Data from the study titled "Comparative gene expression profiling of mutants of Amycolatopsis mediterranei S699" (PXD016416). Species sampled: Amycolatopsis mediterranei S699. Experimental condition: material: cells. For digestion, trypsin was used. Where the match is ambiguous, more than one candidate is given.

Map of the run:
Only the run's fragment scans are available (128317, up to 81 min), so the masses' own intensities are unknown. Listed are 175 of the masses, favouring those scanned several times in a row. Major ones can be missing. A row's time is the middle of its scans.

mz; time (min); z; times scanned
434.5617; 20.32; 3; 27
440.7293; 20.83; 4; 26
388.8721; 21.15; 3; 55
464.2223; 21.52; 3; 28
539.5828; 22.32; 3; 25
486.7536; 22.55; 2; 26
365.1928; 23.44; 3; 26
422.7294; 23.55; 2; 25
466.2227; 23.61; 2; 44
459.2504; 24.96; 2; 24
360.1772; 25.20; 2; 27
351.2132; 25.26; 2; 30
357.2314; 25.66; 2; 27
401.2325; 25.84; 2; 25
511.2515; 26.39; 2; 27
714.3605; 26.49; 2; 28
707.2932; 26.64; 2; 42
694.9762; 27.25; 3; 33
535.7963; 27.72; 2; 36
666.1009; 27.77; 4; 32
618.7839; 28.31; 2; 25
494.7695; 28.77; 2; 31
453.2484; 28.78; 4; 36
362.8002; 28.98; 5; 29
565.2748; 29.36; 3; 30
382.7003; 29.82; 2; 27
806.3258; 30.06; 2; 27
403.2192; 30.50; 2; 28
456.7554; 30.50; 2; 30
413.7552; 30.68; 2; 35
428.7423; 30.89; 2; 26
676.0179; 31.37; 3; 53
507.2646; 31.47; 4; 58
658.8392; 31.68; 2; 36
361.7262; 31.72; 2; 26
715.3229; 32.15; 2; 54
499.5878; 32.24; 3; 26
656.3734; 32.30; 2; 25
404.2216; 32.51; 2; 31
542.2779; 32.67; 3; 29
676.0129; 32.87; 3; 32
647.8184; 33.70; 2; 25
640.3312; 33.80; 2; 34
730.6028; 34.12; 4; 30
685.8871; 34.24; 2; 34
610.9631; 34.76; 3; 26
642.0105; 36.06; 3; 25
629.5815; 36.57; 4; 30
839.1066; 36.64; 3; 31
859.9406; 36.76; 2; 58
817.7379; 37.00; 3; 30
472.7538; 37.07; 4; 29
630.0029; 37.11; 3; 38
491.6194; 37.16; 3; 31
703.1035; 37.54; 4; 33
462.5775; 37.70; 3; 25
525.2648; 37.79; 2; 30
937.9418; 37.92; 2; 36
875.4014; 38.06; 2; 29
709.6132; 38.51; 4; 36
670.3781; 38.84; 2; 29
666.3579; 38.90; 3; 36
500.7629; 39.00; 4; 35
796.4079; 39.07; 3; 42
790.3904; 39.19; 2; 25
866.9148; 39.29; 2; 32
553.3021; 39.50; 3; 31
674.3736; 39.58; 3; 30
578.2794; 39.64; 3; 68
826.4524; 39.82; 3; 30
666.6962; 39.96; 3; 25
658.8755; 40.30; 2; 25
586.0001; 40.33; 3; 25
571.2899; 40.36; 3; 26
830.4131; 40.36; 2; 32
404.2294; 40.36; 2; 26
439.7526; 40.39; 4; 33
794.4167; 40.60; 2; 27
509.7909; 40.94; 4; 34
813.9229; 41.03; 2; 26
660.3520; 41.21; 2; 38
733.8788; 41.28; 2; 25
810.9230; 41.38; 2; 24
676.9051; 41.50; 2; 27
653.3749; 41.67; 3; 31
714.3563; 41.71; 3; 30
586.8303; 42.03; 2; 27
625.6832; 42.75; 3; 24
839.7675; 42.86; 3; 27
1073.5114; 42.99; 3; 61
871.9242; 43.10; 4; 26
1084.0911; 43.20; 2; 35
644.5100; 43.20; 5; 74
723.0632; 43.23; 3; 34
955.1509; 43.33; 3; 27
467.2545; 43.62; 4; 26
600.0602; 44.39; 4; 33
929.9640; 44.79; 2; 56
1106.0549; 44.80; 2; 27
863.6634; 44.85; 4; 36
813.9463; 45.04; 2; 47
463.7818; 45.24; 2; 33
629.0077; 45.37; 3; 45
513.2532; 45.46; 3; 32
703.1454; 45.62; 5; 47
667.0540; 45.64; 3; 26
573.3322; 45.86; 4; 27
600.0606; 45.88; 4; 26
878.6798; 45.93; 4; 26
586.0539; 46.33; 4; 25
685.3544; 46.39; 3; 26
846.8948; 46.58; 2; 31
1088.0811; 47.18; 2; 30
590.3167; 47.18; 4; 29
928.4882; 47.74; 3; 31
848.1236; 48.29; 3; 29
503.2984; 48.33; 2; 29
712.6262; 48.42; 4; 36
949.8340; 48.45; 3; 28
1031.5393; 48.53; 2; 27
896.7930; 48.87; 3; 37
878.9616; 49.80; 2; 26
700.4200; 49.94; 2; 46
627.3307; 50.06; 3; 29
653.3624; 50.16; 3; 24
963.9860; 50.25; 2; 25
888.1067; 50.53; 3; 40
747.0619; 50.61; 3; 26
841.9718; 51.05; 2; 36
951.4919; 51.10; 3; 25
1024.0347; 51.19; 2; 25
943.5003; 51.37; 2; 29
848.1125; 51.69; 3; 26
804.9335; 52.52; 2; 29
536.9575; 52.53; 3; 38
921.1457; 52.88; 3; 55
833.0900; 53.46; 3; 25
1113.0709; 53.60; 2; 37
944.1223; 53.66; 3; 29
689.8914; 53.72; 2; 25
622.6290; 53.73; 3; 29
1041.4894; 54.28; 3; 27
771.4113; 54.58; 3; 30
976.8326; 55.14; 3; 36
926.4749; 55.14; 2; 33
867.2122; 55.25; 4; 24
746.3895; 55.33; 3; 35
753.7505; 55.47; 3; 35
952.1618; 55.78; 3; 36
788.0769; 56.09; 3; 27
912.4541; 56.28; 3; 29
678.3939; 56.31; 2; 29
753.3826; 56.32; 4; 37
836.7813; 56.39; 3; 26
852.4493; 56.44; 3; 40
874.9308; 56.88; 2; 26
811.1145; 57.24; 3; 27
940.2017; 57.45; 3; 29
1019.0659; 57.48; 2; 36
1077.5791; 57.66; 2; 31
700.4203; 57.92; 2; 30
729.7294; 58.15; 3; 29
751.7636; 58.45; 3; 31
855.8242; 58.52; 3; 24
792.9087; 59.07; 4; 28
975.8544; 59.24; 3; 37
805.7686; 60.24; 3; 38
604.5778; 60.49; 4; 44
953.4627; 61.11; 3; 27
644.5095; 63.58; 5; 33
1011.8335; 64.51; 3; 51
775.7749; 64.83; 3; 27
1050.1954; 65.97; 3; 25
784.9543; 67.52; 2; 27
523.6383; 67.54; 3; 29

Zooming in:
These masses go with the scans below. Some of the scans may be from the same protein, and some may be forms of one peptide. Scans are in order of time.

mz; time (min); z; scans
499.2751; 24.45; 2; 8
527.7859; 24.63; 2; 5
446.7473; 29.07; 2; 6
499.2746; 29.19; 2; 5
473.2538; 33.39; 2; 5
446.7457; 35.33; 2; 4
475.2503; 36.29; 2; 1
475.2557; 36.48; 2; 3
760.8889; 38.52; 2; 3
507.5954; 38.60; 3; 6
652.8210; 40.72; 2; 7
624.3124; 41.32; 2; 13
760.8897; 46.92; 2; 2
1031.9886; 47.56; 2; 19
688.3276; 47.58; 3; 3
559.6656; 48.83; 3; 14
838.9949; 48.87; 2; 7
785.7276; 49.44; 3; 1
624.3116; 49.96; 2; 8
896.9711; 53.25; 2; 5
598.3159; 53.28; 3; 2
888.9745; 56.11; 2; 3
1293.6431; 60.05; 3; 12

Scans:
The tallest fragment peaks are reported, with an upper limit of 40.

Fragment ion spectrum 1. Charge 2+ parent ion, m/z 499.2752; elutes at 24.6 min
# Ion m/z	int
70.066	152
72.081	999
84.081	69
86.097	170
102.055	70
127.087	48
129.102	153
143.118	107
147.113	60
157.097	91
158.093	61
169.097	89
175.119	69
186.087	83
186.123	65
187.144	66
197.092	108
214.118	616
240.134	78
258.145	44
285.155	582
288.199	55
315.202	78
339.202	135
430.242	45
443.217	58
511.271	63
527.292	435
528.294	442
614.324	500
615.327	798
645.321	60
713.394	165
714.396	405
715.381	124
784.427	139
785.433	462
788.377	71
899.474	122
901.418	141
Fragment matches: 175.119 -> y1; 430.242 -> y4; 527.292 -> y5; 614.324 -> y6; 713.394 -> y7; 784.427 -> y8; 214.118 -> b2; 285.155 -> b3; 158.093 -> y1-NH3; 197.092 -> b2-NH3; 186.123 -> a2; 186.087 -> int(NA); 240.134 -> int(AVS-H2O); 258.145 -> int(AVS); 70.066 -> imm P; 72.081 -> imm V
Best candidate: VNAVSPGPTR
Confidence in the match: near certain, 99%
Competing matches: none found
From: Short-chain dehydrogenase/reductase SDR (RAM_10280, A0A9R0NTZ2)

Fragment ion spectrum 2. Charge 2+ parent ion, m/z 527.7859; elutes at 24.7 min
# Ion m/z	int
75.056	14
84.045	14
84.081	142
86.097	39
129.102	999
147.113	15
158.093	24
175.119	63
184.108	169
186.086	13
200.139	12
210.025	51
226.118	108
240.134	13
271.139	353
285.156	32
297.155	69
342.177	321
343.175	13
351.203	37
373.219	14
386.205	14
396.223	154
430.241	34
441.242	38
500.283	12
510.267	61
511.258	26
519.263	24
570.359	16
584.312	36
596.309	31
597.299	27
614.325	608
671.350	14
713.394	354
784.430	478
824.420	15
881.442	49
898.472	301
Relative to scan 1, this peptide measures about 57.02 Da heavier. The peaks in common include scan 1's y1, y4, y6, y7 and y8. Moved by the same mass: that scan's b2 to 271.139, b3 to 342.177.
Fragment matches: 175.119 -> y1; 373.219 -> y3; 430.241 -> y4; 614.325 -> y6; 713.394 -> y7; 784.430 -> y8; 898.472 -> y9; 271.139 -> b2; 342.177 -> b3; 441.242 -> b4; 158.093 -> y1-NH3; 596.309 -> y6-H2O; 597.299 -> y6-NH3; 881.442 -> y9-NH3; 510.267 -> b5-H2O; 129.102 -> a1; 186.086 -> int(NA); 285.156 -> int(NAV)
Best candidate: (cam)-VNAVSPGPTR
Confidence in the match: very likely, 85%
Competing matches: something else (long shot, 15%)
From: Short-chain dehydrogenase/reductase SDR (RAM_10280, A0A9R0NTZ2)

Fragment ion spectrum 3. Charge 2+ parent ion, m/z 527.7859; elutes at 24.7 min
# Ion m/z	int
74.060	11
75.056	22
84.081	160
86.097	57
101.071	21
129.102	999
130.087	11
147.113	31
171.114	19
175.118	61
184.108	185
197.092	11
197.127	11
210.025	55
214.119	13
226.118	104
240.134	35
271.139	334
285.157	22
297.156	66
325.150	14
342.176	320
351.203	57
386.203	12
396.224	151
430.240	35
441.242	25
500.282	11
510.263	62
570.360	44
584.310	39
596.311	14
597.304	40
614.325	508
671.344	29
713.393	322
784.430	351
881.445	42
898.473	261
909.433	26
Same precursor as scan 2 and at about the same time. The peaks in common include that scan's b3, b4, y1, y4, y6, y7, y8 and y9.
Fragment matches: 175.118 -> y1; 430.240 -> y4; 614.325 -> y6; 713.393 -> y7; 784.430 -> y8; 898.473 -> y9; 271.139 -> b2; 342.176 -> b3; 441.242 -> b4; 596.311 -> y6-H2O; 597.304 -> y6-NH3; 881.445 -> y9-NH3; 325.150 -> b3-NH3; 510.263 -> b5-H2O; 129.102 -> a1; 171.114 -> int(AV); 285.157 -> int(NAV); 74.060 -> imm T
Best candidate: (cam)-VNAVSPGPTR
Confidence in the match: likely, 80%
Competing matches: something else (long shot, 20%)
From: Short-chain dehydrogenase/reductase SDR (RAM_10280, A0A9R0NTZ2), if the peptide is right

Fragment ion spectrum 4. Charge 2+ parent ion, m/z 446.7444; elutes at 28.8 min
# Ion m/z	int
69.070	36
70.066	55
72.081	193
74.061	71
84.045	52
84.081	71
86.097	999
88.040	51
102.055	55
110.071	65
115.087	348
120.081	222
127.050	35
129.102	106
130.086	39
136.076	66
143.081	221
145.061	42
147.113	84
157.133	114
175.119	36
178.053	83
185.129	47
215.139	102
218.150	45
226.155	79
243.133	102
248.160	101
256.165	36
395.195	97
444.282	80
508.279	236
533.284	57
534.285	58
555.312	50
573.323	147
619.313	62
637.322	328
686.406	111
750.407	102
Fragment matches: 147.113 -> y1; 248.160 -> y2; 395.195 -> y3; 508.279 -> y4; 637.322 -> y5; 750.407 -> y6; 143.081 -> b2; 256.165 -> b3; 129.102 -> y1-H2O; 130.086 -> y1-NH3; 444.282 -> y4-CH4SO; 573.323 -> y5-CH4SO; 619.313 -> y5-H2O; 686.406 -> y6-CH4SO; 115.087 -> a2; 157.133 -> int(AI-CO); 185.129 -> int(AI); 215.139 -> int(IE-CO); 243.133 -> int(IE); 74.061 -> imm T; 84.045 -> imm E-H2O; 84.081 -> imm K-NH3; 86.097 -> imm L/I; 102.055 -> imm E
Best candidate: AAIELM(ox)TK
Confidence in the match: near certain, 99%
Competing matches: none found
From: Short-chain dehydrogenase/reductase SDR (RAM_10280, A0A9R0NTZ2)

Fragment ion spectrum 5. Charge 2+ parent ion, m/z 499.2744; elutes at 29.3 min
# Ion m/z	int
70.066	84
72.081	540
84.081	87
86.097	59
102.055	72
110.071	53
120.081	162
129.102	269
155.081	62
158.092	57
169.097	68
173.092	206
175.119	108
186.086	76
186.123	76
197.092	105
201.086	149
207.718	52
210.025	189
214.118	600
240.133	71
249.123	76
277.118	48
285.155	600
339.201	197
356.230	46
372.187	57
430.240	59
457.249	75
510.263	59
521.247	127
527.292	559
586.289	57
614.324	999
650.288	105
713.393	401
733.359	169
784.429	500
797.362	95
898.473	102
The same precursor as scan 1, but 5 min later. Recurring here: scan 1's b2, b3, y1, y4, y5, y6, y7 and y8.
Fragment matches: 175.119 -> y1; 430.240 -> y4; 527.292 -> y5; 614.324 -> y6; 713.393 -> y7; 784.429 -> y8; 898.473 -> y9; 214.118 -> b2; 285.155 -> b3; 158.092 -> y1-NH3; 510.263 -> y5-NH3; 197.092 -> b2-NH3; 186.123 -> a2; 155.081 -> int(PG); 186.086 -> int(NA); 372.187 -> int(NAVS); 70.066 -> imm P; 72.081 -> imm V
Best candidate: VNAVSPGPTR
Confidence in the match: near certain, 99%
Competing matches: none found
From: Short-chain dehydrogenase/reductase SDR (RAM_10280, A0A9R0NTZ2)

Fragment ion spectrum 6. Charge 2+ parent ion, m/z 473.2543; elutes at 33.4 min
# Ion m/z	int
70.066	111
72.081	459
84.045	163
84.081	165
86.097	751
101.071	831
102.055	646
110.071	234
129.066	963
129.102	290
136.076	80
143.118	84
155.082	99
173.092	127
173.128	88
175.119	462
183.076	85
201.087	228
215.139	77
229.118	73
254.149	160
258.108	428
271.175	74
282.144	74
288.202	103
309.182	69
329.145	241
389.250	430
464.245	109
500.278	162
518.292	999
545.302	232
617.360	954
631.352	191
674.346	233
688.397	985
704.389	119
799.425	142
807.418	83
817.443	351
Fragment matches: 175.119 -> y1; 288.202 -> y2; 389.250 -> y3; 518.292 -> y4; 617.360 -> y5; 309.182 -> y5++; 688.397 -> y6; 817.443 -> y7; 129.066 -> b2; 258.108 -> b3; 329.145 -> b4; 271.175 -> y2-NH3; 500.278 -> y4-H2O; 799.425 -> y7-H2O; 101.071 -> a2; 464.245 -> parent-H2O++; 173.092 -> int(AE-CO); 183.076 -> int(AE-H2O); 201.087 -> int(AE); 215.139 -> int(TI); 229.118 -> int(VE); 72.081 -> imm V; 84.045 -> imm E-H2O; 86.097 -> imm L/I; 102.055 -> imm E
Best candidate: GAEAVETIR
Confidence in the match: near certain, 99%
Competing matches: none found
From: Short-chain dehydrogenase/reductase SDR (RAM_10280, A0A9R0NTZ2)

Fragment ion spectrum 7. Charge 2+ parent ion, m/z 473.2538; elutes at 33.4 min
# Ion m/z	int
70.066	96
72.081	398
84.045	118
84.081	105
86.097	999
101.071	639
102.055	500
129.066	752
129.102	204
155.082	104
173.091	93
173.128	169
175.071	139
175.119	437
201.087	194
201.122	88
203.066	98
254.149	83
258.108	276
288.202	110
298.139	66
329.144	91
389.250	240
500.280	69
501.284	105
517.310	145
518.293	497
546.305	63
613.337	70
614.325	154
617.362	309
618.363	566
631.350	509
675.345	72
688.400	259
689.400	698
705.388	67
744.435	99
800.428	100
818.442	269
Same precursor as scan 6 and at about the same time. Shared peaks include that scan's b3, b4, y1, y2, y3, y4, y5 and y6.
Fragment matches: 175.119 -> y1; 288.202 -> y2; 389.250 -> y3; 518.293 -> y4; 617.362 -> y5; 688.400 -> y6; 129.066 -> b2; 258.108 -> b3; 329.144 -> b4; 500.280 -> y4-H2O; 101.071 -> a2; 173.091 -> int(AE-CO); 201.087 -> int(AE); 72.081 -> imm V; 84.045 -> imm E-H2O; 86.097 -> imm L/I; 102.055 -> imm E
Best candidate: GAEAVETIR
Confidence in the match: near certain, 99%
Competing matches: none found
From: Short-chain dehydrogenase/reductase SDR (RAM_10280, A0A9R0NTZ2)

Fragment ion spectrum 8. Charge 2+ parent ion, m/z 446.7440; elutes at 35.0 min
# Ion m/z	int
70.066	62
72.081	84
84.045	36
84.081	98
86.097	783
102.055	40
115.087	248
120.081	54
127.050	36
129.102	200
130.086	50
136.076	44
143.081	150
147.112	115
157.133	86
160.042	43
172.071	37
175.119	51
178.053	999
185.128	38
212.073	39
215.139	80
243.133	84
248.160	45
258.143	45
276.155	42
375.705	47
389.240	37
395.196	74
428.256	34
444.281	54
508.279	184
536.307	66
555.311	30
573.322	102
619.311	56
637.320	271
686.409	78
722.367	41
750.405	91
The same precursor as scan 4, but 6 min later. Recurring here: scan 4's b2, y1, y2, y3, y4, y5 and y6.
Fragment matches: 147.112 -> y1; 248.160 -> y2; 395.196 -> y3; 508.279 -> y4; 637.320 -> y5; 750.405 -> y6; 375.705 -> y6++; 143.081 -> b2; 129.102 -> y1-H2O; 130.086 -> y1-NH3; 444.281 -> y4-CH4SO; 573.322 -> y5-CH4SO; 619.311 -> y5-H2O; 686.409 -> y6-CH4SO; 115.087 -> a2; 157.133 -> int(AI-CO); 185.128 -> int(AI); 215.139 -> int(IE-CO); 243.133 -> int(IE); 84.045 -> imm E-H2O; 84.081 -> imm K-NH3; 86.097 -> imm L/I; 102.055 -> imm E
Best candidate: AAIELM(ox)TK
Confidence in the match: near certain, 99%
Competing matches: none found
From: Short-chain dehydrogenase/reductase SDR (RAM_10280, A0A9R0NTZ2)

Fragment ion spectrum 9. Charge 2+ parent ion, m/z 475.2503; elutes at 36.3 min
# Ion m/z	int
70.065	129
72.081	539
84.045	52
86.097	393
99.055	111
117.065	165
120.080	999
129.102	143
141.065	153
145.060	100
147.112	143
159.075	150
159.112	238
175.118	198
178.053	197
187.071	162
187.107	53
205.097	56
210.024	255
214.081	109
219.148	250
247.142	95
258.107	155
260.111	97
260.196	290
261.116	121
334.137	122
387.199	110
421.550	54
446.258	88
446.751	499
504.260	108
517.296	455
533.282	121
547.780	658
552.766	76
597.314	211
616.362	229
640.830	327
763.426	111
Fragment matches: 147.112 -> y1; 260.196 -> y2; 446.258 -> y4; 517.296 -> y5; 616.362 -> y6; 763.426 -> y7; 187.071 -> b2; 334.137 -> b3; 129.102 -> y1-H2O; 159.075 -> a2; 219.148 -> int(FV-CO); 247.142 -> int(FV); 258.107 -> int(AAD); 72.081 -> imm V; 86.097 -> imm L/I; 120.080 -> imm F
Best candidate: ADFVAADLK
Confidence in the match: very likely, 90%
Competing matches: none found
From: Short-chain dehydrogenase/reductase SDR (RAM_10280, A0A9R0NTZ2)

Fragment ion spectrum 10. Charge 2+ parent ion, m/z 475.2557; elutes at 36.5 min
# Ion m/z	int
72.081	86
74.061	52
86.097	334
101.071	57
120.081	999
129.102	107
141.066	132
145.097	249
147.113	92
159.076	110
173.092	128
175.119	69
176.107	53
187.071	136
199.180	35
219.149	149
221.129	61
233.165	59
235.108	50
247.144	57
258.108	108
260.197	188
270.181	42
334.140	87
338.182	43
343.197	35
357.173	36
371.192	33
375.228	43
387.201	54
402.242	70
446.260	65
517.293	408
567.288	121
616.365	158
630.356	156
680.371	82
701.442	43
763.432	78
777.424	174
The same precursor as scan 9 and at about the same time. The peaks in common include that scan's b2, b3, y1, y2, y4, y5, y6 and y7.
Fragment matches: 147.113 -> y1; 260.197 -> y2; 446.260 -> y4; 517.293 -> y5; 616.365 -> y6; 763.432 -> y7; 187.071 -> b2; 334.140 -> b3; 129.102 -> y1-H2O; 159.076 -> a2; 219.149 -> int(FV-CO); 247.144 -> int(FV); 258.108 -> int(AAD); 371.192 -> int(AADL); 72.081 -> imm V; 86.097 -> imm L/I; 120.081 -> imm F
Best candidate: ADFVAADLK
Confidence in the match: near certain, 99%
Competing matches: none found
From: Short-chain dehydrogenase/reductase SDR (RAM_10280, A0A9R0NTZ2)

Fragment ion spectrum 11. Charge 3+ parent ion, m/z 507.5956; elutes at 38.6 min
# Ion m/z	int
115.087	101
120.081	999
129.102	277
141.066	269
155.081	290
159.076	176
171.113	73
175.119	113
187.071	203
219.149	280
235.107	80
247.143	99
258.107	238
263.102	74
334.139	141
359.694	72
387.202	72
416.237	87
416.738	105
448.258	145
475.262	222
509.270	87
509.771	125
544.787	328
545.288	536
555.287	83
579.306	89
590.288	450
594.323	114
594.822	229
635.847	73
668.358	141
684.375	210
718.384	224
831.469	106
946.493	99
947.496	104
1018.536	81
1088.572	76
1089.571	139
Against scan 10, the neutral mass is about 571.27 Da heavier. Recurring here: that scan's b2 and b3. Moved by the same mass: that scan's y1 to 718.384 (y7 here), y2 to 831.469 (y8 here), y5 to 1088.572 (y11 here).
Fragment matches: 175.119 -> y1; 475.262 -> y5; 590.288 -> y6; 718.384 -> y7; 359.694 -> y7++; 831.469 -> y8; 416.237 -> y8++; 946.493 -> y9; 509.270 -> y10++; 1088.572 -> y11; 544.787 -> y11++; 594.323 -> y12++; 187.071 -> b2; 334.139 -> b3; 387.202 -> y4-NH3; 159.076 -> a2; 171.113 -> int(VA); 219.149 -> int(FV-CO); 235.107 -> int(DF-CO); 247.143 -> int(FV); 258.107 -> int(AAD); 263.102 -> int(DF); 120.081 -> imm F; 947.496 -> y9 isotope
Best candidate: ADFVAADLKDAASAR
Confidence in the match: near certain, 99%
Competing matches: none found
From: Short-chain dehydrogenase/reductase SDR (RAM_10280, A0A9R0NTZ2)

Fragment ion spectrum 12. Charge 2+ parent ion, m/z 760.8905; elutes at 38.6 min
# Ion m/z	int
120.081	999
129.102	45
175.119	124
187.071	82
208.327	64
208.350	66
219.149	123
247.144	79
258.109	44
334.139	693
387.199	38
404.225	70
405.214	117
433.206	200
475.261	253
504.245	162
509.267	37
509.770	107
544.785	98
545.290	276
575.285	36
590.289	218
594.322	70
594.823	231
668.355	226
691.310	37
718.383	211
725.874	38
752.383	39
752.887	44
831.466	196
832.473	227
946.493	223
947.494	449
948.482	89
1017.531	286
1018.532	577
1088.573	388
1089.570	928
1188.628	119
Same neutral mass as scan 11, in a different charge state and at about the same time. Shared peaks include that scan's y6, y7, y8, y9, y10++, y11, y11++ and y12++.
Fragment matches: 175.119 -> y1; 404.225 -> y4; 475.261 -> y5; 590.289 -> y6; 718.383 -> y7; 831.466 -> y8; 946.493 -> y9; 1017.531 -> y10; 509.267 -> y10++; 1088.573 -> y11; 544.785 -> y11++; 594.322 -> y12++; 187.071 -> b2; 334.139 -> b3; 433.206 -> b4; 504.245 -> b5; 575.285 -> b6; 387.199 -> y4-NH3; 405.214 -> a4; 219.149 -> int(FV-CO); 247.144 -> int(FV); 258.109 -> int(AAD); 120.081 -> imm F
Best candidate: ADFVAADLKDAASAR
Confidence in the match: near certain, 99%
Competing matches: none found
From: Short-chain dehydrogenase/reductase SDR (RAM_10280, A0A9R0NTZ2)

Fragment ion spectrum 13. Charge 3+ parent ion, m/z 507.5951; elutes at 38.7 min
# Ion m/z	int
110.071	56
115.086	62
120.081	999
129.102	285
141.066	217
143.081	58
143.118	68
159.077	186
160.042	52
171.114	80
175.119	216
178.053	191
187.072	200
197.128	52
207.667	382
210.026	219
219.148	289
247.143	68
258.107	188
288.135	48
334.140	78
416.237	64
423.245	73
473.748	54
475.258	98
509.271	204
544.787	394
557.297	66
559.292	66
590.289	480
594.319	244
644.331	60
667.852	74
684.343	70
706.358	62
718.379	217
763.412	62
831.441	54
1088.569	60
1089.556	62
The same precursor as scan 11 and at about the same time. The peaks in common include that scan's y5, y6, y7, y8++, y10++, y11, y11++ and y12++.
Fragment matches: 175.119 -> y1; 475.258 -> y5; 590.289 -> y6; 718.379 -> y7; 416.237 -> y8++; 473.748 -> y9++; 509.271 -> y10++; 1088.569 -> y11; 544.787 -> y11++; 594.319 -> y12++; 667.852 -> y13++; 187.072 -> b2; 334.140 -> b3; 159.077 -> a2; 115.086 -> int(AA-CO); 143.081 -> int(AA); 143.118 -> int(VA-CO); 171.114 -> int(VA); 219.148 -> int(FV-CO); 247.143 -> int(FV); 258.107 -> int(AAD); 120.081 -> imm F
Best candidate: ADFVAADLKDAASAR
Confidence in the match: near certain, 99%
Competing matches: none found
From: Short-chain dehydrogenase/reductase SDR (RAM_10280, A0A9R0NTZ2)

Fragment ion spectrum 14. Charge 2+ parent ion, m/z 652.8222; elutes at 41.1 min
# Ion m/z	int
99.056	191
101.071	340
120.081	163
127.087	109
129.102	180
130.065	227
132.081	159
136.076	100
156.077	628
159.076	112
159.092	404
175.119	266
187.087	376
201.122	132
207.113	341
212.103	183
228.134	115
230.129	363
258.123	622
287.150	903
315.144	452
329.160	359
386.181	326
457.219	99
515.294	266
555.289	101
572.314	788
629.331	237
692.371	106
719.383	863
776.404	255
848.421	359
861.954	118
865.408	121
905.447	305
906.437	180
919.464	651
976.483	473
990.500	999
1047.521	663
Fragment matches: 175.119 -> y1; 515.294 -> y5; 572.314 -> y6; 719.383 -> y7; 848.421 -> y8; 919.464 -> y9; 990.500 -> y10; 315.144 -> b2; 386.181 -> b3; 457.219 -> b4; 555.289 -> y6-NH3; 101.071 -> a1; 287.150 -> a2; 230.129 -> int(WA-CO); 258.123 -> int(WA); 329.160 -> int(WAA); 120.081 -> imm F; 159.092 -> imm W
Best candidate: (cam)-AWAAEFGPSGVR
Confidence in the match: toss-up, 55%
Competing matches: AWAAE(cam)FGPSGVR (long shot, 10%); something else (long shot, 35%)
Too few site-determining ions to place the modification firmly.
From: Short-chain dehydrogenase/reductase SDR (RAM_10280, A0A9R0NTZ2), if the peptide is right

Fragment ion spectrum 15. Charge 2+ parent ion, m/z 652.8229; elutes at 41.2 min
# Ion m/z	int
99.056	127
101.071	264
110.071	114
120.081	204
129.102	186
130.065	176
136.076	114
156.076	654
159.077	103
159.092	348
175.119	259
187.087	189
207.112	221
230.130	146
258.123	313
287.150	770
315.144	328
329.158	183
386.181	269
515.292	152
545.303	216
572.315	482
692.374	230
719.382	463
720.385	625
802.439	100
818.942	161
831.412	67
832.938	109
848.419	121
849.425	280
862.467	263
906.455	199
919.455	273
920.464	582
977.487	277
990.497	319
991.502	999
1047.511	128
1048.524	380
Fragment matches: 175.119 -> y1; 515.292 -> y5; 572.315 -> y6; 719.382 -> y7; 848.419 -> y8; 919.455 -> y9; 990.497 -> y10; 315.144 -> b2; 386.181 -> b3; 101.071 -> a1; 287.150 -> a2; 329.158 -> int(WAA); 120.081 -> imm F; 159.092 -> imm W
Best candidate: (cam)-AWAAEFGPSGVR
Confidence in the match: likely, 65%
Competing matches: something else (long shot, 35%)
From: Short-chain dehydrogenase/reductase SDR (RAM_10280, A0A9R0NTZ2), if the peptide is right

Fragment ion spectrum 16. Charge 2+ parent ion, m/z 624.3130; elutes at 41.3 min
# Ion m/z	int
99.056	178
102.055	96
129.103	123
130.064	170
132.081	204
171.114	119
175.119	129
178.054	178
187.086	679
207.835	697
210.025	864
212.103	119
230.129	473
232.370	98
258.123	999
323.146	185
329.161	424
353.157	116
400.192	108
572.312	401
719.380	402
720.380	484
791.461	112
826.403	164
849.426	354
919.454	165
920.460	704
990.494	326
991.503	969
Fragment matches: 175.119 -> y1; 572.312 -> y6; 719.380 -> y7; 919.454 -> y9; 990.494 -> y10; 258.123 -> b2; 329.161 -> b3; 400.192 -> b4; 230.129 -> a2; 102.055 -> imm E
Best candidate: AWAAEFGPSGVR
Confidence in the match: near certain, 99%
Competing matches: none found
From: Short-chain dehydrogenase/reductase SDR (RAM_10280, A0A9R0NTZ2)

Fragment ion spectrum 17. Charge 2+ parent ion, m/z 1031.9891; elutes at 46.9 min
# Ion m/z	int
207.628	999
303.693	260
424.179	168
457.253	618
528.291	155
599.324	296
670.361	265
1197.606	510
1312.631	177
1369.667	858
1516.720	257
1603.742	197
Fragment matches: 457.253 -> y5; 528.291 -> y6; 599.324 -> y7; 670.361 -> y8; 1197.606 -> y13; 1312.631 -> y14; 1369.667 -> y15; 1516.720 -> y16; 1603.742 -> y17
Best candidate: TEGTASFGDGLDELAAAGPAGR
Confidence in the match: very likely, 90%
Competing matches: none found
From: Short-chain dehydrogenase/reductase SDR (RAM_10280, A0A9R0NTZ2)

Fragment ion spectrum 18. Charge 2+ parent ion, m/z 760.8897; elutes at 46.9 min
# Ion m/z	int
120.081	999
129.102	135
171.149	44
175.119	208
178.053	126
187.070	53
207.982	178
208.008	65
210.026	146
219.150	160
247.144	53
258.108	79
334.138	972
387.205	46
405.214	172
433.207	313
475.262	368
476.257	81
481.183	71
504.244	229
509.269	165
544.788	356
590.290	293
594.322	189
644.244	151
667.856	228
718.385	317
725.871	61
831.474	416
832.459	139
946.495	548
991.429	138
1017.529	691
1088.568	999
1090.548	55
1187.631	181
The same neutral mass as scan 11, in a different charge state, but 8 min later. Shared peaks include scan 11's y6, y7, y8, y9, y10++, y11, y11++ and y12++.
Fragment matches: 175.119 -> y1; 475.262 -> y5; 590.290 -> y6; 718.385 -> y7; 831.474 -> y8; 946.495 -> y9; 1017.529 -> y10; 509.269 -> y10++; 1088.568 -> y11; 544.788 -> y11++; 1187.631 -> y12; 594.322 -> y12++; 667.856 -> y13++; 187.070 -> b2; 334.138 -> b3; 433.207 -> b4; 504.244 -> b5; 405.214 -> a4; 219.150 -> int(FV-CO); 247.144 -> int(FV); 258.108 -> int(AAD); 120.081 -> imm F
Best candidate: ADFVAADLKDAASAR
Confidence in the match: near certain, 99%
Competing matches: none found
From: Short-chain dehydrogenase/reductase SDR (RAM_10280, A0A9R0NTZ2)

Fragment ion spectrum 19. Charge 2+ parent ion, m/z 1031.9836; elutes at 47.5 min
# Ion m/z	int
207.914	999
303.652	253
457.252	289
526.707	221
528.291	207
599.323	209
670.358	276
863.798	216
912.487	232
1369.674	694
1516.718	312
Same precursor as scan 17. The peaks in common include that scan's y5, y6, y7, y8, y15 and y16.
Fragment matches: 457.252 -> y5; 528.291 -> y6; 599.323 -> y7; 670.358 -> y8; 912.487 -> y10; 1369.674 -> y15; 1516.718 -> y16
Best candidate: TEGTASFGDGLDELAAAGPAGR
Confidence in the match: very likely, 90%
Competing matches: none found
From: Short-chain dehydrogenase/reductase SDR (RAM_10280, A0A9R0NTZ2)

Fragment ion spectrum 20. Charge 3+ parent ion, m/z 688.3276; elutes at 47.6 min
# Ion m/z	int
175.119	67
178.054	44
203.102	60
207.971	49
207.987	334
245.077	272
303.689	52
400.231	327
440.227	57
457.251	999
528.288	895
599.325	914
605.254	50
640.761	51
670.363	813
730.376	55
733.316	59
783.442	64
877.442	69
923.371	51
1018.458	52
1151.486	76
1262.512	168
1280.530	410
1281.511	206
Same neutral mass as scan 17, at another charge. Recurring here: scan 17's y5, y6, y7 and y8.
Fragment matches: 175.119 -> y1; 400.231 -> y4; 457.251 -> y5; 528.288 -> y6; 599.325 -> y7; 670.363 -> y8; 783.442 -> y9; 923.371 -> b10; 1151.486 -> b12; 1280.530 -> b13; 440.227 -> y5-NH3; 733.316 -> b8-H2O; 1262.512 -> b13-H2O; 203.102 -> a2; 245.077 -> int(DE)
Best candidate: TEGTASFGDGLDELAAAGPAGR
Confidence in the match: very likely, 90%
Competing matches: none found
From: Short-chain dehydrogenase/reductase SDR (RAM_10280, A0A9R0NTZ2)

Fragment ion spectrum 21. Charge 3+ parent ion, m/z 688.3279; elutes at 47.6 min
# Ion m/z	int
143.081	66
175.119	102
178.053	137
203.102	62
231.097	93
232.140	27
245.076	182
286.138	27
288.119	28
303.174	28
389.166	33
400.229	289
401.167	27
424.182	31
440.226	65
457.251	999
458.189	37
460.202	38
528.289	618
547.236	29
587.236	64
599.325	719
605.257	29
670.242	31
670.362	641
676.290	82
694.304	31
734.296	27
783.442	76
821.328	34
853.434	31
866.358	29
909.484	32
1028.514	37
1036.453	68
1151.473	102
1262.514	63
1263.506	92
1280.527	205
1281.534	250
The same precursor as scan 20 and at about the same time. The peaks in common include that scan's b13, y1, y4, y5, y6, y7, y8 and y9.
Fragment matches: 175.119 -> y1; 232.140 -> y2; 303.174 -> y3; 400.229 -> y4; 457.251 -> y5; 528.289 -> y6; 599.325 -> y7; 670.362 -> y8; 783.442 -> y9; 231.097 -> b2; 288.119 -> b3; 389.166 -> b4; 460.202 -> b5; 547.236 -> b6; 694.304 -> b7; 866.358 -> b9; 1036.453 -> b11; 1280.527 -> b13; 440.226 -> y5-NH3; 676.290 -> b7-H2O; 1262.514 -> b13-H2O; 203.102 -> a2; 143.081 -> int(AA); 245.076 -> int(DE); 286.138 -> int(DGL); 401.167 -> int(DGLD); 1281.534 -> b13 isotope
Best candidate: TEGTASFGDGLDELAAAGPAGR
Confidence in the match: near certain, 99%
Competing matches: none found
From: Short-chain dehydrogenase/reductase SDR (RAM_10280, A0A9R0NTZ2)

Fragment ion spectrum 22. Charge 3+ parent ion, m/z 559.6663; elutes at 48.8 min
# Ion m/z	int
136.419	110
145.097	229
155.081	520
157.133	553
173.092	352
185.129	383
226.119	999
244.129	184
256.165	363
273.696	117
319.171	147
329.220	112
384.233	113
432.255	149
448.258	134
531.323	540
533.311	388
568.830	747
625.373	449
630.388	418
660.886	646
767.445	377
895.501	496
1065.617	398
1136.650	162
Fragment matches: 319.171 -> y3; 432.255 -> y4; 531.323 -> y5; 630.388 -> y6; 767.445 -> y7; 384.233 -> y7++; 895.501 -> y9; 448.258 -> y9++; 1065.617 -> y11; 533.311 -> y11++; 1136.650 -> y12; 568.830 -> y12++; 625.373 -> y13++; 660.886 -> y14++; 173.092 -> b2; 244.129 -> b3; 155.081 -> b2-H2O; 226.119 -> b3-H2O; 145.097 -> a2; 157.133 -> int(AI-CO); 185.129 -> int(AI); 256.165 -> int(AIA)
Best candidate: ATAIALAGLGAHVVLSGR
Confidence in the match: near certain, 99%
Competing matches: none found
From: Short-chain dehydrogenase/reductase SDR (RAM_10280, A0A9R0NTZ2)

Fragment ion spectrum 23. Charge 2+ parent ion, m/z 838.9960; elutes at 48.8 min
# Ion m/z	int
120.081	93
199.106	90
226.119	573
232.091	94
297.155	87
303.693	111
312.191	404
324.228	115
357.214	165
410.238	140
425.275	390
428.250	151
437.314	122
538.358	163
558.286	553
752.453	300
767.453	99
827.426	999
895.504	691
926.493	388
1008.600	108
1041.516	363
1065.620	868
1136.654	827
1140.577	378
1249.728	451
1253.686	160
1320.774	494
Same neutral mass as scan 22, at another charge and at about the same time. Recurring here: scan 22's y7, y9, y11 and y12.
Fragment matches: 767.453 -> y7; 895.504 -> y9; 1008.600 -> y10; 1065.620 -> y11; 1136.654 -> y12; 1249.728 -> y13; 1320.774 -> y14; 357.214 -> b4; 428.250 -> b5; 226.119 -> b3-H2O; 410.238 -> b5-H2O
Best candidate: ATAIALAGLGAHVVLSGR
Confidence in the match: very likely, 90%
Competing matches: none found
From: Short-chain dehydrogenase/reductase SDR (RAM_10280, A0A9R0NTZ2)
Probably mixed in: TPLLLVDVPATPGAADK, charge 2, m/z 839.47; its peaks: 199.106 -> b2; 312.191 -> b3; 425.275 -> b4; 538.358 -> b5; 558.286 -> y6; 752.453 -> b7; 827.426 -> y9; 926.493 -> y10; 1041.516 -> y11

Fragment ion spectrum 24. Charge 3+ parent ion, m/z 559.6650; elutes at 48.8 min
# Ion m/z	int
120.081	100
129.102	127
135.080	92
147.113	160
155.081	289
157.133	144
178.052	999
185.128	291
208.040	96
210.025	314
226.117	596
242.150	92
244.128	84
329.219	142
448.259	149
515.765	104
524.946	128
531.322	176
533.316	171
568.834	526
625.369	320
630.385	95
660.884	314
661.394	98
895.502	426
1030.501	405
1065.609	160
The same precursor as scan 22 and at about the same time. Recurring here: that scan's y6, y9, y9++, y11, y11++, y12++, y13++ and y14++.
Fragment matches: 531.322 -> y5; 630.385 -> y6; 895.502 -> y9; 448.259 -> y9++; 1065.609 -> y11; 533.316 -> y11++; 568.834 -> y12++; 625.369 -> y13++; 660.884 -> y14++; 244.128 -> b3; 155.081 -> b2-H2O; 226.117 -> b3-H2O; 157.133 -> int(AI-CO); 185.128 -> int(AI); 242.150 -> int(LAG)
Best candidate: ATAIALAGLGAHVVLSGR
Confidence in the match: very likely, 90%
Competing matches: none found
From: Short-chain dehydrogenase/reductase SDR (RAM_10280, A0A9R0NTZ2)

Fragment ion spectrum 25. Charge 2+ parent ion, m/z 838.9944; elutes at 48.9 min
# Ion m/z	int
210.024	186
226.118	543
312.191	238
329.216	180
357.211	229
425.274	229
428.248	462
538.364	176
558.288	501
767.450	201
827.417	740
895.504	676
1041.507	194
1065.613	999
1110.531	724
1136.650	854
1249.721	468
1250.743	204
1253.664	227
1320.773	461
The same neutral mass as scan 22, in a different charge state and at about the same time. The peaks in common include scan 22's y7, y9, y11 and y12.
Fragment matches: 767.450 -> y7; 895.504 -> y9; 1065.613 -> y11; 1136.650 -> y12; 1249.721 -> y13; 1320.773 -> y14; 357.211 -> b4; 428.248 -> b5; 226.118 -> b3-H2O; 329.216 -> a4
Best candidate: ATAIALAGLGAHVVLSGR
Confidence in the match: very likely, 90%
Competing matches: none found
From: Short-chain dehydrogenase/reductase SDR (RAM_10280, A0A9R0NTZ2)
Probably mixed in: TPLLLVDVPATPGAADK, charge 2, m/z 839.47; its peaks: 312.191 -> b3; 425.274 -> b4; 558.288 -> y6; 827.417 -> y9; 1253.664 -> y13

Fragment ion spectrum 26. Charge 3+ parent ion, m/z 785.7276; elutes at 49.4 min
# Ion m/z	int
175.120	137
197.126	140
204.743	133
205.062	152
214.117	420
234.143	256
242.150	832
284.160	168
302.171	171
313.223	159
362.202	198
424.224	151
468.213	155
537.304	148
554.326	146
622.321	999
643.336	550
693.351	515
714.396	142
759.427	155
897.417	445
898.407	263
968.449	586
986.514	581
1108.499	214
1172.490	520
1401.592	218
Fragment matches: 234.143 -> y2; 362.202 -> y4; 622.321 -> y6; 693.351 -> y7; 897.417 -> y9; 968.449 -> y10; 1172.490 -> y12; 1401.592 -> y15; 242.150 -> b3; 554.326 -> b6; 1108.499 -> y12-CH4SO; 537.304 -> b6-NH3; 205.062 -> int(GM(ox)); 214.117 -> int(VN); 284.160 -> int(STI-H2O); 302.171 -> int(STI)
Best candidate: GAIVNVSTIVASAGM(ox)AGM(ox)APYGASK
Confidence in the match: very likely, 90%
Competing matches: none found
From: Short-chain dehydrogenase/reductase SDR (RAM_10280, A0A9R0NTZ2)

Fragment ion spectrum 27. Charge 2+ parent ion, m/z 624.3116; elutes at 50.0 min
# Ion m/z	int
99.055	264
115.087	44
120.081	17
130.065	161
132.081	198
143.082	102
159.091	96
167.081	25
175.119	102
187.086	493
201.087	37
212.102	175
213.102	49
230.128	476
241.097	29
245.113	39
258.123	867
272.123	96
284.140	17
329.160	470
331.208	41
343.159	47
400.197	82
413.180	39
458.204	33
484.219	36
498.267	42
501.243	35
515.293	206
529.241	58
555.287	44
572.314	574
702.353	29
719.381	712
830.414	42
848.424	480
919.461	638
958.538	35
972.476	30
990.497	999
Same precursor as scan 16, but 9 min later. The peaks in common include scan 16's b2, b3, b4, y1, y6, y7, y9 and y10.
Fragment matches: 175.119 -> y1; 331.208 -> y3; 515.293 -> y5; 572.314 -> y6; 719.381 -> y7; 848.424 -> y8; 919.461 -> y9; 990.497 -> y10; 258.123 -> b2; 329.160 -> b3; 400.197 -> b4; 529.241 -> b5; 498.267 -> y5-NH3; 555.287 -> y6-NH3; 702.353 -> y7-NH3; 830.414 -> y8-H2O; 230.128 -> a2; 501.243 -> a5; 115.087 -> int(AA-CO); 143.082 -> int(AA); 201.087 -> int(AE); 272.123 -> int(AAE); 458.204 -> int(WAAE); 120.081 -> imm F; 159.091 -> imm W
Best candidate: AWAAEFGPSGVR
Confidence in the match: near certain, 99%
Competing matches: none found
From: Short-chain dehydrogenase/reductase SDR (RAM_10280, A0A9R0NTZ2)

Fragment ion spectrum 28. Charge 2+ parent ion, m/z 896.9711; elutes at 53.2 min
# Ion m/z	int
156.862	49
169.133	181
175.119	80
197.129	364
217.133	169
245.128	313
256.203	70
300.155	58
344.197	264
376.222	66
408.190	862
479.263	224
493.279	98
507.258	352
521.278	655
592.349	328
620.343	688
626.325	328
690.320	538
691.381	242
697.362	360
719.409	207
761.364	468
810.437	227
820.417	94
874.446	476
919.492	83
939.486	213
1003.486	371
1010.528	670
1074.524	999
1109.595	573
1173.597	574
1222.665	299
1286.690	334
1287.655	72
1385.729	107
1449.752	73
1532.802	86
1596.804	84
Fragment matches: 175.119 -> y1; 690.320 -> y6; 761.364 -> y7; 874.446 -> y8; 1003.486 -> y9; 1074.524 -> y10; 1173.597 -> y11; 1286.690 -> y12; 1449.752 -> y13; 1596.804 -> y14; 197.129 -> b2; 344.197 -> b3; 507.258 -> b4; 620.343 -> b5; 719.409 -> b6; 919.492 -> b8; 626.325 -> y6-CH4SO; 697.362 -> y7-CH4SO; 939.486 -> y9-CH4SO; 1010.528 -> y10-CH4SO; 1109.595 -> y11-CH4SO; 1532.802 -> y14-CH4SO; 169.133 -> a2; 479.263 -> a4; 592.349 -> a5; 217.133 -> int(PF-CO); 245.128 -> int(PF); 300.155 -> int(VAE); 376.222 -> int(YLV); 408.190 -> int(PFY); 521.278 -> int(PFYL); 691.381 -> int(PFYLVA)
Best candidate: VPFYLVAELAPEM(ox)AAR
Confidence in the match: near certain, 99%
Competing matches: none found
From: Short-chain dehydrogenase/reductase SDR (RAM_10280, A0A9R0NTZ2)

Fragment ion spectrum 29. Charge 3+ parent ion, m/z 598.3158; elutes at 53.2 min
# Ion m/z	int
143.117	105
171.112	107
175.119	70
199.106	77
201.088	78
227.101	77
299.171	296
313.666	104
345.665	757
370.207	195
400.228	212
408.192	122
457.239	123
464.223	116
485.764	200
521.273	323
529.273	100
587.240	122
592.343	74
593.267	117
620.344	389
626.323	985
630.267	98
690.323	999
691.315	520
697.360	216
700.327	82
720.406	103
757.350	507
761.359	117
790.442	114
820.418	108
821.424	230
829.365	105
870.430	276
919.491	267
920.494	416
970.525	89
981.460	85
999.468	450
Same neutral mass as scan 28, in a different charge state and at about the same time. Recurring here: scan 28's b5, b8, y1, y6 and y7.
Fragment matches: 175.119 -> y1; 464.223 -> y4; 593.267 -> y5; 690.323 -> y6; 345.665 -> y6++; 761.359 -> y7; 620.344 -> b5; 790.442 -> b7; 919.491 -> b8; 400.228 -> y4-CH4SO; 529.273 -> y5-CH4SO; 626.323 -> y6-CH4SO; 313.666 -> y6-CH4SO++; 697.360 -> y7-CH4SO; 408.192 -> int(PFY); 521.273 -> int(PFYL)
Best candidate: VPFYLVAELAPEM(ox)AAR
Confidence in the match: near certain, 99%
Competing matches: none found
From: Short-chain dehydrogenase/reductase SDR (RAM_10280, A0A9R0NTZ2)

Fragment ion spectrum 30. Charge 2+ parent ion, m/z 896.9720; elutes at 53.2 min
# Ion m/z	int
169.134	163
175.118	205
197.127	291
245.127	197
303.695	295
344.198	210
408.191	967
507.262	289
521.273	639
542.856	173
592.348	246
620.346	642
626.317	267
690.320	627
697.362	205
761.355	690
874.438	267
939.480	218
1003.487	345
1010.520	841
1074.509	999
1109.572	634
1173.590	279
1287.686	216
The same precursor as scan 28 and at about the same time. The peaks in common include that scan's b5, y1, y6, y7, y8, y9, y10 and y11.
Fragment matches: 175.118 -> y1; 690.320 -> y6; 761.355 -> y7; 874.438 -> y8; 1003.487 -> y9; 1074.509 -> y10; 1173.590 -> y11; 197.127 -> b2; 344.198 -> b3; 507.262 -> b4; 620.346 -> b5; 697.362 -> y7-CH4SO; 939.480 -> y9-CH4SO; 1010.520 -> y10-CH4SO; 169.134 -> a2; 592.348 -> a5; 245.127 -> int(PF); 408.191 -> int(PFY); 521.273 -> int(PFYL)
Best candidate: VPFYLVAELAPEM(ox)AAR
Confidence in the match: near certain, 99%
Competing matches: none found
From: Short-chain dehydrogenase/reductase SDR (RAM_10280, A0A9R0NTZ2)

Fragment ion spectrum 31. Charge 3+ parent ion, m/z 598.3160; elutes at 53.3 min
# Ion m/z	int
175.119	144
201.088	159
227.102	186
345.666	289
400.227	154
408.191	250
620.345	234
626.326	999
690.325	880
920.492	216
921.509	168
The same precursor as scan 29 and at about the same time. Recurring here: scan 29's b5, y1, y6 and y6++.
Fragment matches: 175.119 -> y1; 690.325 -> y6; 345.666 -> y6++; 620.345 -> b5; 400.227 -> y4-CH4SO; 626.326 -> y6-CH4SO; 201.088 -> int(AE); 227.102 -> int(PE); 408.191 -> int(PFY)
Best candidate: VPFYLVAELAPEM(ox)AAR
Confidence in the match: toss-up, 60%
Competing matches: something else (toss-up, 40%)
From: Short-chain dehydrogenase/reductase SDR (RAM_10280, A0A9R0NTZ2), if the peptide is right

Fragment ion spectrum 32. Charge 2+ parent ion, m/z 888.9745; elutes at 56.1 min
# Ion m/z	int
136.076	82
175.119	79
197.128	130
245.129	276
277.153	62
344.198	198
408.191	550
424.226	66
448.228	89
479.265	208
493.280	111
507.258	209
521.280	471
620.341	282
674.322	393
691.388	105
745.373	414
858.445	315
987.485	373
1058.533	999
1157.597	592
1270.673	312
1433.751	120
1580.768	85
Compared with scan 29, this peptide measures about 15.99 Da lighter. Recurring here: scan 29's b5 and y1. Moved by the same mass: scan 29's y4 to 448.228, y6 to 674.322, y7 to 745.373.
Fragment matches: 175.119 -> y1; 448.228 -> y4; 674.322 -> y6; 745.373 -> y7; 858.445 -> y8; 987.485 -> y9; 1058.533 -> y10; 1157.597 -> y11; 1270.673 -> y12; 1433.751 -> y13; 197.128 -> b2; 344.198 -> b3; 507.258 -> b4; 620.341 -> b5; 479.265 -> a4; 245.129 -> int(PF); 277.153 -> int(YL); 408.191 -> int(PFY); 136.076 -> imm Y
Best candidate: VPFYLVAELAPEMAAR
Confidence in the match: near certain, 99%
Competing matches: none found
From: Short-chain dehydrogenase/reductase SDR (RAM_10280, A0A9R0NTZ2)

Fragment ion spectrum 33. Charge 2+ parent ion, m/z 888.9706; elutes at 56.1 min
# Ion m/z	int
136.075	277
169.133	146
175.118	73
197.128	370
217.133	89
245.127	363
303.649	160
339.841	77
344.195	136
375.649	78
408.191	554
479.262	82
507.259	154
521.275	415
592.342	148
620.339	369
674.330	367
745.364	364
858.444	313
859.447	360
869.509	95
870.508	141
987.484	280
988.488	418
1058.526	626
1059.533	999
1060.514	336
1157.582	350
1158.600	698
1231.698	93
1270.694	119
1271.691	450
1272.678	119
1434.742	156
The same precursor as scan 32 and at about the same time. Shared peaks include scan 32's y1, y6, y7, y8, y9, y10, y11 and y12.
Fragment matches: 175.118 -> y1; 674.330 -> y6; 745.364 -> y7; 858.444 -> y8; 987.484 -> y9; 1058.526 -> y10; 1157.582 -> y11; 1270.694 -> y12; 197.128 -> b2; 344.195 -> b3; 507.259 -> b4; 620.339 -> b5; 169.133 -> a2; 479.262 -> a4; 217.133 -> int(PF-CO); 245.127 -> int(PF); 408.191 -> int(PFY); 521.275 -> int(PFYL); 136.075 -> imm Y
Best candidate: VPFYLVAELAPEMAAR
Confidence in the match: near certain, 99%
Competing matches: none found
From: Short-chain dehydrogenase/reductase SDR (RAM_10280, A0A9R0NTZ2)

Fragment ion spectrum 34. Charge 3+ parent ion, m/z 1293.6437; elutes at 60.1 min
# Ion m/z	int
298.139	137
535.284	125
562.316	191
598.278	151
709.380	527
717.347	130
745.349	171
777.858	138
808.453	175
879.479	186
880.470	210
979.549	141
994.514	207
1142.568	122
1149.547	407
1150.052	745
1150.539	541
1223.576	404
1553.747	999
Fragment matches: 562.316 -> y5; 709.380 -> y6; 808.453 -> y7; 879.479 -> y8; 994.514 -> y9; 1553.747 -> y14; 1149.547 -> y22++; 880.470 -> b9; 979.549 -> b10; 535.284 -> b6-H2O; 298.139 -> int(PEA); 1150.052 -> y22++ isotope
Best candidate: EVGGPIDVLVNNAGVFPTGPTSGFPEADFDAVFTTNVK
Confidence in the match: toss-up, 60%
Competing matches: something else (toss-up, 40%)
From: Short-chain dehydrogenase/reductase SDR (RAM_10280, A0A9R0NTZ2), if the peptide is right

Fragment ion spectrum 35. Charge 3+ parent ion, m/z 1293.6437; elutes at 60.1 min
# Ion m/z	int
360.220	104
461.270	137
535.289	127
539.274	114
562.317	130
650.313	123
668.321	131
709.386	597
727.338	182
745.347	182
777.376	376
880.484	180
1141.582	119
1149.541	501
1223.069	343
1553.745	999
Fragment matches: 360.220 -> y3; 461.270 -> y4; 562.317 -> y5; 709.386 -> y6; 1141.582 -> y10; 1553.745 -> y14; 777.376 -> y14++; 1149.541 -> y22++; 1223.069 -> y23++; 668.321 -> b7; 880.484 -> b9; 535.289 -> b6-H2O; 650.313 -> b7-H2O
Best candidate: EVGGPIDVLVNNAGVFPTGPTSGFPEADFDAVFTTNVK
Confidence in the match: very likely, 90%
Competing matches: none found
From: Short-chain dehydrogenase/reductase SDR (RAM_10280, A0A9R0NTZ2)

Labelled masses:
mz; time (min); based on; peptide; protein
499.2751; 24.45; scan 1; VNAVSPGPTR; Short-chain dehydrogenase/reductase SDR (A0A9R0NTZ2)
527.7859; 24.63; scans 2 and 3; (cam)-VNAVSPGPTR; Short-chain dehydrogenase/reductase SDR (A0A9R0NTZ2)
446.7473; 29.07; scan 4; AAIELM(ox)TK; Short-chain dehydrogenase/reductase SDR (A0A9R0NTZ2)
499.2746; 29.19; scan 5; VNAVSPGPTR; Short-chain dehydrogenase/reductase SDR (A0A9R0NTZ2)
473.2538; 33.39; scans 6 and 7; GAEAVETIR; Short-chain dehydrogenase/reductase SDR (A0A9R0NTZ2)
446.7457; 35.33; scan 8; AAIELM(ox)TK; Short-chain dehydrogenase/reductase SDR (A0A9R0NTZ2)
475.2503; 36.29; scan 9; ADFVAADLK; Short-chain dehydrogenase/reductase SDR (A0A9R0NTZ2)
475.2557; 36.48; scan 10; ADFVAADLK; Short-chain dehydrogenase/reductase SDR (A0A9R0NTZ2)
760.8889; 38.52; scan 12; ADFVAADLKDAASAR; Short-chain dehydrogenase/reductase SDR (A0A9R0NTZ2)
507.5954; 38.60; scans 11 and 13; ADFVAADLKDAASAR; Short-chain dehydrogenase/reductase SDR (A0A9R0NTZ2)
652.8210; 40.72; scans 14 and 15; (cam)-AWAAEFGPSGVR (uncertain); Short-chain dehydrogenase/reductase SDR (A0A9R0NTZ2), if the peptide is right
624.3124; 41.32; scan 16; AWAAEFGPSGVR; Short-chain dehydrogenase/reductase SDR (A0A9R0NTZ2)
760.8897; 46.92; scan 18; ADFVAADLKDAASAR; Short-chain dehydrogenase/reductase SDR (A0A9R0NTZ2)
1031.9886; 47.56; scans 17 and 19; TEGTASFGDGLDELAAAGPAGR; Short-chain dehydrogenase/reductase SDR (A0A9R0NTZ2)
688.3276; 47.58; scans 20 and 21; TEGTASFGDGLDELAAAGPAGR; Short-chain dehydrogenase/reductase SDR (A0A9R0NTZ2)
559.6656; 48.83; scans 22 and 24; ATAIALAGLGAHVVLSGR; Short-chain dehydrogenase/reductase SDR (A0A9R0NTZ2)
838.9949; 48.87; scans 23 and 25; ATAIALAGLGAHVVLSGR; Short-chain dehydrogenase/reductase SDR (A0A9R0NTZ2)
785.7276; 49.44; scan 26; GAIVNVSTIVASAGM(ox)AGM(ox)APYGASK; Short-chain dehydrogenase/reductase SDR (A0A9R0NTZ2)
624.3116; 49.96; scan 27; AWAAEFGPSGVR; Short-chain dehydrogenase/reductase SDR (A0A9R0NTZ2)
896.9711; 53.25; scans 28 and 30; VPFYLVAELAPEM(ox)AAR; Short-chain dehydrogenase/reductase SDR (A0A9R0NTZ2)
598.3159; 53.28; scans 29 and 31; VPFYLVAELAPEM(ox)AAR; Short-chain dehydrogenase/reductase SDR (A0A9R0NTZ2)
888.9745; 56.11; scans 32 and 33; VPFYLVAELAPEMAAR; Short-chain dehydrogenase/reductase SDR (A0A9R0NTZ2)
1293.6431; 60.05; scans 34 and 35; EVGGPIDVLVNNAGVFPTGPTSGFPEADFDAVFTTNVK; Short-chain dehydrogenase/reductase SDR (A0A9R0NTZ2)

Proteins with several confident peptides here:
- Scans 1, 2, 4, 5, 6, 7, 8, 9, 10, 11, 12, 13, 16, 17, 18, 19, 20, 21, 22, 23, 24, 25, 26, 27, 28, 29, 30, 32, 33 and 35: 11 peptides of Short-chain dehydrogenase/reductase SDR (RAM_10280, A0A9R0NTZ2). These scans cover residues 11-28, 33-41, 47-61, 69-122 and 125-201 of its 237 residues. Scans 3, 14, 15, 31 and 34 may belong here too.